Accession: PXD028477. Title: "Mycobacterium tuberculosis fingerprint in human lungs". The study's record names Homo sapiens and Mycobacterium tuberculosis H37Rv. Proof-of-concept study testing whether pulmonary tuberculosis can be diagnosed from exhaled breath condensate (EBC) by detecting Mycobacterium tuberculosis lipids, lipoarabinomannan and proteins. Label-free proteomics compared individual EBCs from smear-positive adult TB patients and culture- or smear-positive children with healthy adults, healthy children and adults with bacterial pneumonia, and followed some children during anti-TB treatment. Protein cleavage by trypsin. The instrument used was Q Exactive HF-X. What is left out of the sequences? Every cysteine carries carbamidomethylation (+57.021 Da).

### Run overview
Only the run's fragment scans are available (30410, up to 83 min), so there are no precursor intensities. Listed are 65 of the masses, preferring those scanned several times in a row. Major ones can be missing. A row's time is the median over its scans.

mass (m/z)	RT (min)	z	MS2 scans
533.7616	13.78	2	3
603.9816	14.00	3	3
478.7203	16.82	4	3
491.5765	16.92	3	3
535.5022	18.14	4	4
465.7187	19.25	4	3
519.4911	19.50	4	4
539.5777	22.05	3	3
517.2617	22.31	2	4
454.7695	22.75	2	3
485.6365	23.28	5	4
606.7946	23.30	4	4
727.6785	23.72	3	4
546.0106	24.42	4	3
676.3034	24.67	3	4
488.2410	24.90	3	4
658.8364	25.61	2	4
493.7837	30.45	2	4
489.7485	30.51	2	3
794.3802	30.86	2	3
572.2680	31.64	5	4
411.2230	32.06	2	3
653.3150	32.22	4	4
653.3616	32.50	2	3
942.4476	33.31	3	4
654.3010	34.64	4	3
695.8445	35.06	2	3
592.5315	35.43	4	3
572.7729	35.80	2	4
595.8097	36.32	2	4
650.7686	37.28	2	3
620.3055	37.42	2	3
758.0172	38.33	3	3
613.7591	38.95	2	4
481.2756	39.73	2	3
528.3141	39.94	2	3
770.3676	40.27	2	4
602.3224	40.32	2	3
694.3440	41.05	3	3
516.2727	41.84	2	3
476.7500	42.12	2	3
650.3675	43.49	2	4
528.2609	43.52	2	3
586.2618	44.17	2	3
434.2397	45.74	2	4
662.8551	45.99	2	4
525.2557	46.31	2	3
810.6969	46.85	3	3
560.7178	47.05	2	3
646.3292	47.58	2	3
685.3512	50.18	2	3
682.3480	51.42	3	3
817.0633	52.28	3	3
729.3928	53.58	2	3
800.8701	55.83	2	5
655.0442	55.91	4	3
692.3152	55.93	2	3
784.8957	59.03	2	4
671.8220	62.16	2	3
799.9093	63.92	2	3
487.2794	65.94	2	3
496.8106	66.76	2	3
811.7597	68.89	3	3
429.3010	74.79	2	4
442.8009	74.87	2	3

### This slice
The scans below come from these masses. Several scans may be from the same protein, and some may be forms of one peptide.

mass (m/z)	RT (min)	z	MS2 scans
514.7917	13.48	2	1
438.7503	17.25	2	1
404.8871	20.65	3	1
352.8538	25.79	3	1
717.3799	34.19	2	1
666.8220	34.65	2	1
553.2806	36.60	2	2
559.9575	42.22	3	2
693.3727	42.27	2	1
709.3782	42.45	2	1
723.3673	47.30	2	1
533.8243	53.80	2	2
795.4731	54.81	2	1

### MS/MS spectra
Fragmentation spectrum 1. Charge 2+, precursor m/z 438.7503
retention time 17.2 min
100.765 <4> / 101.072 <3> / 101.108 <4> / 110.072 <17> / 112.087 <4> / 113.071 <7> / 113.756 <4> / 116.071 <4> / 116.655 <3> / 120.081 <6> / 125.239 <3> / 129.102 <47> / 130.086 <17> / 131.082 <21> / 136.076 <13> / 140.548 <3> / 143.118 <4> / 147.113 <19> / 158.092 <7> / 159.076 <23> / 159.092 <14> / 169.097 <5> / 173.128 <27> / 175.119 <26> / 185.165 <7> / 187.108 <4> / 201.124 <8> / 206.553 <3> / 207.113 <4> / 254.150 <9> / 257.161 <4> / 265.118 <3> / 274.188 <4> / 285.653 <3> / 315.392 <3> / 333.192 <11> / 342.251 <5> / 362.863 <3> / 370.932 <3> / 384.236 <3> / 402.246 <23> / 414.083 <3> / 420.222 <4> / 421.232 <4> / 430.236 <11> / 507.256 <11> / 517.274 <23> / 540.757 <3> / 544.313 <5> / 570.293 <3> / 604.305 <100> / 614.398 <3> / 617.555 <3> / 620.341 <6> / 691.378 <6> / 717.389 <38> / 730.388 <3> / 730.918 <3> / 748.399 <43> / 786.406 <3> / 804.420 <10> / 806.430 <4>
Best match: KGAISSWK, 99%
Source protein: 2-methylcitrate dehydratase (prpD, O06582)
Assignments: 147.11 -> y1, 333.19 -> y2, 420.22 -> y3, 507.26 -> y4, 620.34 -> y5, 691.38 -> y6, 748.40 -> y7, 257.16 -> b3, 544.31 -> b6, 730.39 -> b7, 129.10 -> y1-H2O, 130.09 -> y1-NH3, 169.10 -> b2-NH3, 101.11 -> a1, 430.24 -> parent-NH3^2+, 159.09 -> imm. W
Likely co-fragmented peptide: ASLSDQVR, charge 2, m/z 438.23; its peaks: 159.08 -> b2, 175.12 -> y1, 274.19 -> y2, 402.25 -> y3, 517.27 -> y4, 604.31 -> y5, 717.39 -> y6, 804.42 -> y7

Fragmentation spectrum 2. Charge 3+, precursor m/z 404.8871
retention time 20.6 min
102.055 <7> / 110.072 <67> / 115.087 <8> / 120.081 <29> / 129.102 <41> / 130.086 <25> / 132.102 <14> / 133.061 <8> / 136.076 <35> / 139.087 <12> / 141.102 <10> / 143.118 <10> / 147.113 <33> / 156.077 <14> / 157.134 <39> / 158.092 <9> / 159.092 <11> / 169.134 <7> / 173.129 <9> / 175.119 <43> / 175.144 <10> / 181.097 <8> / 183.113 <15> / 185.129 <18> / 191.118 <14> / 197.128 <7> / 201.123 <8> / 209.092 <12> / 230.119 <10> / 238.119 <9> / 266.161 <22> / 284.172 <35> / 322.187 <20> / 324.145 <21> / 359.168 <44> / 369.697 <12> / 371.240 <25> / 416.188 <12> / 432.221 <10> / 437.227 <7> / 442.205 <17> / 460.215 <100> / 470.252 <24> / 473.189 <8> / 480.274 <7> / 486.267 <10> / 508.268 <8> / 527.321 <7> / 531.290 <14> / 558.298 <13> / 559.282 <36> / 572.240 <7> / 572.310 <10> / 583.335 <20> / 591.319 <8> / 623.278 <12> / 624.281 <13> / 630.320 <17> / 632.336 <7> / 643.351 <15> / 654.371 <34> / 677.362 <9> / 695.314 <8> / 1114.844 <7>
Best match: RSDTVALWHK, 99%
Source protein: 2-methylcitrate dehydratase (prpD, O06582)
Assignments: 147.11 -> y1, 284.17 -> y2, 470.25 -> y3, 583.34 -> y4, 654.37 -> y5, 359.17 -> b3, 460.22 -> b4, 559.28 -> b5, 630.32 -> b6, 129.10 -> y1-H2O, 130.09 -> y1-NH3, 266.16 -> y2-H2O, 442.21 -> b4-H2O, 432.22 -> a4, 531.29 -> a5, 437.23 -> LWH internal, 508.27 -> ALWH internal, 110.07 -> imm. H, 159.09 -> imm. W

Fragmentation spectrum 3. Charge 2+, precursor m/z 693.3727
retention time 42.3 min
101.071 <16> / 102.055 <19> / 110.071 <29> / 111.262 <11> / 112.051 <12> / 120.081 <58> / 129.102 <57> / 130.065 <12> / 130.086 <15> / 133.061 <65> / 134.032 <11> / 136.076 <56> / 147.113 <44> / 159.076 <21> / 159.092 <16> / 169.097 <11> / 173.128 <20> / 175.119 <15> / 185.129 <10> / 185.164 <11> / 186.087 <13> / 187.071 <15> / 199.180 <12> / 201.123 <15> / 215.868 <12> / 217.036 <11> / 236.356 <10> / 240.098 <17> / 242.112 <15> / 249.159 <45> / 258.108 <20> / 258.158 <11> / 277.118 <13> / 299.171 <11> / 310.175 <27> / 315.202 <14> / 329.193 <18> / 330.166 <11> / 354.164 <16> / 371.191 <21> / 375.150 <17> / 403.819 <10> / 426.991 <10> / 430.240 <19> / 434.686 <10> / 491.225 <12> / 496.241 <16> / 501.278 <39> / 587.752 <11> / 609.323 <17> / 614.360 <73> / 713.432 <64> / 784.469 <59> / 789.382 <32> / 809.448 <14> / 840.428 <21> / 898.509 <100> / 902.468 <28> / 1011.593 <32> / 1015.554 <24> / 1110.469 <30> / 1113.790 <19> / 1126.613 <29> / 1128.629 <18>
Best match: ASTDLNAVLATGPR, 99%
Source protein: 2,4-diaminopentanoate dehydrogenase C-terminal domain-containing protein (Rv0926c, I6WZS8)
Assignments: 175.12 -> y1, 329.19 -> y3, 430.24 -> y4, 501.28 -> y5, 614.36 -> y6, 713.43 -> y7, 784.47 -> y8, 898.51 -> y9, 1011.59 -> y10, 1126.61 -> y11, 159.08 -> b2, 375.15 -> b4, 242.11 -> b3-H2O, 299.17 -> LNA internal, 330.17 -> TDL internal

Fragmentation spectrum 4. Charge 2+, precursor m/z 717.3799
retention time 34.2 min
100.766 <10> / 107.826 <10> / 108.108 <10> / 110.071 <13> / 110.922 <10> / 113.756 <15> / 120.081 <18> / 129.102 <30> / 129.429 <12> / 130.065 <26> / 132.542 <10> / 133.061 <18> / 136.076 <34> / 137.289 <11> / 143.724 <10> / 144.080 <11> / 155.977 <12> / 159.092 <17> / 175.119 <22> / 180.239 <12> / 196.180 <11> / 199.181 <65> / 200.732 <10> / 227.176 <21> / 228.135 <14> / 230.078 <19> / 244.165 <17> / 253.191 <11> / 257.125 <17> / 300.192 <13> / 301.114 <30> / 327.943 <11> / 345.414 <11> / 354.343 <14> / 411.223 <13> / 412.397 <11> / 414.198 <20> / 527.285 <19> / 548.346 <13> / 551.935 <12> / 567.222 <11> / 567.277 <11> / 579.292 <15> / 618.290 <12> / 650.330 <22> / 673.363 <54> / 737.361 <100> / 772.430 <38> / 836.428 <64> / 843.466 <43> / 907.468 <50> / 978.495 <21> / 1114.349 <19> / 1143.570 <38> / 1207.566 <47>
Best match: IIDNAAVSAASM(ox)VR, 90%
Source protein: 2-methylcitrate dehydratase (prpD, O06582)
Assignments: 175.12 -> y1, 579.29 -> y5, 650.33 -> y6, 737.36 -> y7, 836.43 -> y8, 907.47 -> y9, 978.50 -> y10, 1207.57 -> y12, 227.18 -> b2, 527.29 -> b5, 673.36 -> y7-CH4SO, 772.43 -> y8-CH4SO, 843.47 -> y9-CH4SO, 1143.57 -> y12-CH4SO, 199.18 -> a2, 257.13 -> NAA internal, 301.11 -> DNA internal, 414.20 -> IDNA internal

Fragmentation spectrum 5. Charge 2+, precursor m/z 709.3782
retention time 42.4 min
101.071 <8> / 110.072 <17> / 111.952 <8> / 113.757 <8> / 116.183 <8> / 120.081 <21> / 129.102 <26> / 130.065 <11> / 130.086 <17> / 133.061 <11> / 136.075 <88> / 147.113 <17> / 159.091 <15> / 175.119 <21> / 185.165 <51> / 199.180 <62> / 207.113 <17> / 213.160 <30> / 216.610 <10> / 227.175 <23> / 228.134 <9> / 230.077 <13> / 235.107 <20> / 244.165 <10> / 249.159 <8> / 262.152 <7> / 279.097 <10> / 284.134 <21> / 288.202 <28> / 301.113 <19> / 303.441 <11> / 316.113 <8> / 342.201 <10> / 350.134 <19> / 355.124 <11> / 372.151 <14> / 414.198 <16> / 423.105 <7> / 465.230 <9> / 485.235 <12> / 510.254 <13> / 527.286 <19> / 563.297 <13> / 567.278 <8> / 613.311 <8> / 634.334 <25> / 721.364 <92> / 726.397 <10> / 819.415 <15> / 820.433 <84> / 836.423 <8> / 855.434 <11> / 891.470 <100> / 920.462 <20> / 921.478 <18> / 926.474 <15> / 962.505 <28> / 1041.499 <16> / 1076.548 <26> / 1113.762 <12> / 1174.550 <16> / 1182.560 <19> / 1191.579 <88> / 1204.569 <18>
Compared with scan 4, this peptide measures about 16.00 Da lighter. The peaks in common include that scan's b2, b5 and y1. Shifted by that mass: scan 4's y5 to 563.30, y6 to 634.33, y7 to 721.36, y8 to 820.43, y9 to 891.47.
Best match: IIDNAAVSAASMVR, 99%
Source protein: 2-methylcitrate dehydratase (prpD, O06582)
Assignments: 175.12 -> y1, 563.30 -> y5, 634.33 -> y6, 721.36 -> y7, 820.43 -> y8, 891.47 -> y9, 962.51 -> y10, 1076.55 -> y11, 1191.58 -> y12, 227.18 -> b2, 342.20 -> b3, 527.29 -> b5, 1174.55 -> y12-NH3, 510.25 -> b5-NH3, 199.18 -> a2, 230.08 -> DN internal, 301.11 -> DNA internal, 372.15 -> DNAA internal, 414.20 -> IDNA internal

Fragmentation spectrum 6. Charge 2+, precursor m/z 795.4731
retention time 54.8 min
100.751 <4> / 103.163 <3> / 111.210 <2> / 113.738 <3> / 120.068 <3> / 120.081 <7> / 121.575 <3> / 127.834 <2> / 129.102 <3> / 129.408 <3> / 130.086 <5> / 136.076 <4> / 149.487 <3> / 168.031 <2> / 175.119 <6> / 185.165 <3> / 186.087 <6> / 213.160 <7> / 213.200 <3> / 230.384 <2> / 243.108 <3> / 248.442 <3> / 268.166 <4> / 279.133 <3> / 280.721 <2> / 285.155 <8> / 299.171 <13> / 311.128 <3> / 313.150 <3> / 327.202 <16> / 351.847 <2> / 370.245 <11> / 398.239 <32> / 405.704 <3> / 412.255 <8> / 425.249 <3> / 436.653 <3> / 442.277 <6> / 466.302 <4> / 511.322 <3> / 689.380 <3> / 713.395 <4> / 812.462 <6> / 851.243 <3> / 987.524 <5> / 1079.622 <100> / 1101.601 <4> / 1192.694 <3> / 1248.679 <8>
Best match: IVNAIPAVVAAEPGIR, 99%
Source protein: 2,4-diaminopentanoate dehydrogenase C-terminal domain-containing protein (Rv0926c, I6WZS8)
Assignments: 175.12 -> y1, 442.28 -> y4, 713.40 -> y7, 812.46 -> y8, 1079.62 -> y11, 1192.69 -> y12, 213.16 -> b2, 327.20 -> b3, 398.24 -> b4, 511.32 -> b5, 425.25 -> y4-NH3, 185.17 -> a2, 370.25 -> a4, 186.09 -> NA internal, 268.17 -> PAV internal, 285.16 -> VNA internal, 299.17 -> NAI internal

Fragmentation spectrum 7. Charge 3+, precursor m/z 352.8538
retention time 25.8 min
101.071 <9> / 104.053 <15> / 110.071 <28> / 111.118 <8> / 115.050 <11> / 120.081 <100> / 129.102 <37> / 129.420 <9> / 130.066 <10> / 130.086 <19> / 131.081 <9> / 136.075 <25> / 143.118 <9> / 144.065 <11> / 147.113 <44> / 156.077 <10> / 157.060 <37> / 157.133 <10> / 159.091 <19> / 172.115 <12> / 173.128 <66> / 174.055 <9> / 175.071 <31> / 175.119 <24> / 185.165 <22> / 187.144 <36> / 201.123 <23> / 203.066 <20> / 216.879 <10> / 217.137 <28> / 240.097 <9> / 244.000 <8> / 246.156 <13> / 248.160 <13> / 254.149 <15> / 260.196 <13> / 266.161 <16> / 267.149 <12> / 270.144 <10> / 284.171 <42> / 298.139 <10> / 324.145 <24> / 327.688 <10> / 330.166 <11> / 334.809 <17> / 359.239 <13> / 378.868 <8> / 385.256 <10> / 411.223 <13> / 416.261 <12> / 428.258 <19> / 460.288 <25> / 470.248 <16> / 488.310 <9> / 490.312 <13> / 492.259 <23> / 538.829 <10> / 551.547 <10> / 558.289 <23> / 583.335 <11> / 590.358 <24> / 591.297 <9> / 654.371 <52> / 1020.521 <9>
Relative to scan 2, this peptide measures about 156.10 Da lighter. Shared peaks include that scan's y1, y2, y3, y4 and y5. Moved by the same mass: scan 2's b3 to 203.07 (b2 here).
Best match: SDTVALWHK, 99%
Source protein: 2-methylcitrate dehydratase (prpD, O06582)
Assignments: 147.11 -> y1, 284.17 -> y2, 470.25 -> y3, 583.34 -> y4, 654.37 -> y5, 327.69 -> y5^2+, 203.07 -> b2, 129.10 -> y1-H2O, 130.09 -> y1-NH3, 266.16 -> y2-H2O, 267.15 -> y2-NH3, 175.07 -> a2, 110.07 -> imm. H, 159.09 -> imm. W

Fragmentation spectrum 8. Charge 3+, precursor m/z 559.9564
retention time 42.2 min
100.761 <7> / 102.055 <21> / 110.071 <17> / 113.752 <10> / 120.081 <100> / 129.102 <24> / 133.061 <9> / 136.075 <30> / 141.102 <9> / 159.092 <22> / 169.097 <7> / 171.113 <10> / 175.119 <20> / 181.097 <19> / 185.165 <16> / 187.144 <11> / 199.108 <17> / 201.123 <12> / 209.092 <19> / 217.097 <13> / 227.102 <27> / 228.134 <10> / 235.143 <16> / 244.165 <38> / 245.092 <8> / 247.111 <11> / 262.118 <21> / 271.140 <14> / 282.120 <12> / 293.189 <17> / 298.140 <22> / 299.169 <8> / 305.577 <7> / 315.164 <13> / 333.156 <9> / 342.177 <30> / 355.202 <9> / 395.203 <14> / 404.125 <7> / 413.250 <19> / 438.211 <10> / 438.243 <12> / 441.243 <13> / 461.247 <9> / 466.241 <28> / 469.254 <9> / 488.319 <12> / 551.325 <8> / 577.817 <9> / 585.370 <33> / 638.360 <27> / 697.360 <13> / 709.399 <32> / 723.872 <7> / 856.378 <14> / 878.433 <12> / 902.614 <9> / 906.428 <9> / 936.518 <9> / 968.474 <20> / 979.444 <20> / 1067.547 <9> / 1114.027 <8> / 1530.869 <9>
Best match: EPAPEAFNIASGHIPK, 99%
Source protein: 2,4-diaminopentanoate dehydrogenase C-terminal domain-containing protein (Rv0926c, I6WZS8)
Assignments: 244.17 -> y2, 551.33 -> y5, 638.36 -> y6, 709.40 -> y7, 355.20 -> y7^2+, 936.52 -> y9, 577.82 -> y11^2+, 227.10 -> b2, 298.14 -> b3, 856.38 -> b8, 129.10 -> y1-H2O, 209.09 -> b2-H2O, 102.06 -> a1, 199.11 -> a2, 282.12 -> SGH internal, 299.17 -> NIA internal, 333.16 -> AFN internal, 395.20 -> SGHI internal, 110.07 -> imm. H, 120.08 -> imm. F

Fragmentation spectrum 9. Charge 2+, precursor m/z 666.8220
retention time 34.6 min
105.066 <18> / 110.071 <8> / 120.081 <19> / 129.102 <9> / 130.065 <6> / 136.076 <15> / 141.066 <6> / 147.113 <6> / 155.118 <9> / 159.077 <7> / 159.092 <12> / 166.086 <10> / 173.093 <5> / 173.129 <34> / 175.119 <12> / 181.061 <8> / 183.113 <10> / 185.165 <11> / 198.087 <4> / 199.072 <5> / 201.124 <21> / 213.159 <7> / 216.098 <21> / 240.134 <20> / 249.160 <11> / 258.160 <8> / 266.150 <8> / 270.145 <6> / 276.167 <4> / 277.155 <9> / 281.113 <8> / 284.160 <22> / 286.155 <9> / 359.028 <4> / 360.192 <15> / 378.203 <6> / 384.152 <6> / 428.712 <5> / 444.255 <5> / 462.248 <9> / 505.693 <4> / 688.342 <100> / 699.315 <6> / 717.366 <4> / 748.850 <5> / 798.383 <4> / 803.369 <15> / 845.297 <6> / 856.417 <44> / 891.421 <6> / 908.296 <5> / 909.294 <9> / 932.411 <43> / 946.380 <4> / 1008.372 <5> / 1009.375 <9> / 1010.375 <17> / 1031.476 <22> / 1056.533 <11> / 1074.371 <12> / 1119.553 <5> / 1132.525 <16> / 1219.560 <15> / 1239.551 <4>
Best match: ISTVEDPEWTR, 90%
Source protein: 2-methylcitrate dehydratase (prpD, O06582)
Assignments: 175.12 -> y1, 276.17 -> y2, 462.25 -> y3, 688.34 -> y5, 803.37 -> y6, 932.41 -> y7, 1031.48 -> y8, 1132.53 -> y9, 1219.56 -> y10, 201.12 -> b2, 183.11 -> b2-H2O, 284.16 -> b3-H2O, 173.13 -> a2, 159.09 -> imm. W
Likely co-fragmented peptide: YLTVPAEDATPR, charge 2, m/z 666.84; its peaks: 277.16 -> b2, 378.20 -> b3, 444.26 -> y4, 856.42 -> y8, 1056.53 -> y10

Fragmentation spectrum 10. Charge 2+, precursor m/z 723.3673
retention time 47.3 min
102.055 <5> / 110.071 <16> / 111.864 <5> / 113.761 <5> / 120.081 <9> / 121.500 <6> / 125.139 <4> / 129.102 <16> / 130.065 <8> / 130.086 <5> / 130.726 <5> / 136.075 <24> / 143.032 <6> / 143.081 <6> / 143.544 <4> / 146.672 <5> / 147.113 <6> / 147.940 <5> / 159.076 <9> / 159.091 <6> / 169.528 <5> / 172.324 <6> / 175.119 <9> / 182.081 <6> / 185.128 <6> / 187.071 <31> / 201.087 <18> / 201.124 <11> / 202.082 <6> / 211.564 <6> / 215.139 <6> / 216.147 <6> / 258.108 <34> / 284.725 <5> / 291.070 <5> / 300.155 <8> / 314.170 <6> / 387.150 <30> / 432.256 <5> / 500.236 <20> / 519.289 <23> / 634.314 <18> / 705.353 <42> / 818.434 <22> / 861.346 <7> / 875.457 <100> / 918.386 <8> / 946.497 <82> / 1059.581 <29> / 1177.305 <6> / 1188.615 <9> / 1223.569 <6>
Best match: DAAELAGLADSTGVR, 99%
Source protein: 2,4-diaminopentanoate dehydrogenase C-terminal domain-containing protein (Rv0926c, I6WZS8)
Assignments: 175.12 -> y1, 432.26 -> y4, 519.29 -> y5, 634.31 -> y6, 705.35 -> y7, 818.43 -> y8, 875.46 -> y9, 946.50 -> y10, 1059.58 -> y11, 1188.62 -> y12, 187.07 -> b2, 258.11 -> b3, 387.15 -> b4, 500.24 -> b5, 159.08 -> a2, 143.08 -> AA internal, 185.13 -> LA internal, 201.09 -> AE internal, 300.16 -> LAD internal, 314.17 -> AEL internal, 102.06 -> imm. E

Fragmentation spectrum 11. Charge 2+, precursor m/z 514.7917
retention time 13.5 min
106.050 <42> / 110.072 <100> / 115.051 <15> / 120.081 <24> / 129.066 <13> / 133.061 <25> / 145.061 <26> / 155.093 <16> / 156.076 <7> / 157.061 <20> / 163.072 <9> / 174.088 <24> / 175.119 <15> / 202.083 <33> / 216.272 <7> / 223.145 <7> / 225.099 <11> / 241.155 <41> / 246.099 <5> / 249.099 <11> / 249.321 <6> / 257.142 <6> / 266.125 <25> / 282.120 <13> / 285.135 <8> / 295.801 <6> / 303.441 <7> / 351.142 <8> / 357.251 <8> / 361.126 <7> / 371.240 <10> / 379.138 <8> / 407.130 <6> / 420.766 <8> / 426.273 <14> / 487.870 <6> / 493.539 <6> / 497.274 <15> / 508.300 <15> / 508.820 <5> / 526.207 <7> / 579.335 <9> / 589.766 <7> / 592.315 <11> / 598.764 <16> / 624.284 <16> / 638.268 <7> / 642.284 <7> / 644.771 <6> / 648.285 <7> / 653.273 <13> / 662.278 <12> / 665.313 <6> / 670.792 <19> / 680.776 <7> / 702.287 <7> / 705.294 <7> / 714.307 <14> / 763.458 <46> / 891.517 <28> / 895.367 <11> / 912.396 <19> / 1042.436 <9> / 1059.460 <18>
Best match: HQALAHPVR, 99%
Source protein: 2-methylcitrate dehydratase (prpD, O06582)
Assignments: 175.12 -> y1, 371.24 -> y3, 508.30 -> y4, 579.34 -> y5, 763.46 -> y7, 891.52 -> y8, 266.13 -> b2, 249.10 -> b2-NH3, 110.07 -> imm. H

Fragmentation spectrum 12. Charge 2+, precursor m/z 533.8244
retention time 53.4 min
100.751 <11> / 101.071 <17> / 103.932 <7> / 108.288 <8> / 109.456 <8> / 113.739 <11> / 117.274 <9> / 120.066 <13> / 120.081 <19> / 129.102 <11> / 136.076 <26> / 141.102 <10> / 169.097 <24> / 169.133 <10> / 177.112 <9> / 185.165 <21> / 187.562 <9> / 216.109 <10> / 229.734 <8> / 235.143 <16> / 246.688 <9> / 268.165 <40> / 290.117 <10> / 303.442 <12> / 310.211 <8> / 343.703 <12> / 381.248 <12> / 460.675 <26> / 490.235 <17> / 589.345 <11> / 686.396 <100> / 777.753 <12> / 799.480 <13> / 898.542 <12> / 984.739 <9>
Best match: APVIPPGIFR, 90%
Source protein: 2-methylcitrate dehydratase (prpD, O06582)
Assignments: 589.35 -> y5, 686.40 -> y6, 343.70 -> y6^2+, 799.48 -> y7, 898.54 -> y8, 169.10 -> b2, 268.17 -> b3, 381.25 -> b4, 141.10 -> a2, 310.21 -> PVI internal, 120.08 -> imm. F

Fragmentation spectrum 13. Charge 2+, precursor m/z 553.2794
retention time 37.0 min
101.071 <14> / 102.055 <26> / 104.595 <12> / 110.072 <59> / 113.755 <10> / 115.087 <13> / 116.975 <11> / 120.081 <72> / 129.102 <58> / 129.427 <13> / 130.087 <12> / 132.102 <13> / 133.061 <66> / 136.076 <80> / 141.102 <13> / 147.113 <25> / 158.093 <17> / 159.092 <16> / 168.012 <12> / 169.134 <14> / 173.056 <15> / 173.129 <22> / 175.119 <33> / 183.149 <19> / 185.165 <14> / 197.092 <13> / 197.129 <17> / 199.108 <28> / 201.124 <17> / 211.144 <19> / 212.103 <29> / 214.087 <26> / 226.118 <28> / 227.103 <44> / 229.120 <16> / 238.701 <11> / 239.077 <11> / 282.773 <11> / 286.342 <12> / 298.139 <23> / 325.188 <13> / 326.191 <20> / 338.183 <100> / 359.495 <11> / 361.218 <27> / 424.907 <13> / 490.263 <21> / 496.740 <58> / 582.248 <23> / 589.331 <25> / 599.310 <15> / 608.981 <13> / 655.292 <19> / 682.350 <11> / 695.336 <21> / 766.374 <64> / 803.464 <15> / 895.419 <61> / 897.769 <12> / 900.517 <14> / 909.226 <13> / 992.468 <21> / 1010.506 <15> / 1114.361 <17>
Best match: LPEALEDYR, 99%
Source protein: 2,4-diaminopentanoate dehydrogenase C-terminal domain-containing protein (Rv0926c, I6WZS8)
Assignments: 175.12 -> y1, 338.18 -> y2, 582.25 -> y4, 695.34 -> y5, 766.37 -> y6, 895.42 -> y7, 992.47 -> y8, 496.74 -> y8^2+, 211.14 -> b2, 158.09 -> y1-NH3, 183.15 -> a2, 298.14 -> PEA internal, 655.29 -> PEALED internal, 102.06 -> imm. E, 136.08 -> imm. Y

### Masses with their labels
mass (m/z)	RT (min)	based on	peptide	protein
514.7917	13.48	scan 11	HQALAHPVR	prpD
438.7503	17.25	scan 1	KGAISSWK	prpD
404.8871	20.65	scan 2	RSDTVALWHK	prpD
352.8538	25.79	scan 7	SDTVALWHK	prpD
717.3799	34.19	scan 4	IIDNAAVSAASM(ox)VR	prpD
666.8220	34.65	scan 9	ISTVEDPEWTR	prpD
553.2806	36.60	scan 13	LPEALEDYR	2,4-diaminopentanoate dehydrogenase C-terminal domain-containing protein (I6WZS8)
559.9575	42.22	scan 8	EPAPEAFNIASGHIPK	2,4-diaminopentanoate dehydrogenase C-terminal domain-containing protein (I6WZS8)
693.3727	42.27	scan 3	ASTDLNAVLATGPR	2,4-diaminopentanoate dehydrogenase C-terminal domain-containing protein (I6WZS8)
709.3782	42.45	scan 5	IIDNAAVSAASMVR	prpD
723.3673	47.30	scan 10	DAAELAGLADSTGVR	2,4-diaminopentanoate dehydrogenase C-terminal domain-containing protein (I6WZS8)
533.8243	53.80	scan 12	APVIPPGIFR	prpD
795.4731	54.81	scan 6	IVNAIPAVVAAEPGIR	2,4-diaminopentanoate dehydrogenase C-terminal domain-containing protein (I6WZS8)

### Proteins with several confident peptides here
- Scans 1, 2, 4, 5, 7, 9, 11 and 12: 7 peptides of 2-methylcitrate dehydratase (prpD, O06582). These scans cover residues 72-85, 93-101, 233-240, 399-419 and 517-526 of its 526 residues.
- Scans 3, 6, 8, 10 and 13: 5 peptides of 2,4-diaminopentanoate dehydrogenase C-terminal domain-containing protein (Rv0926c, I6WZS8). These scans cover residues 43-71, 83-91, 230-245 and 326-341 of its 358 residues.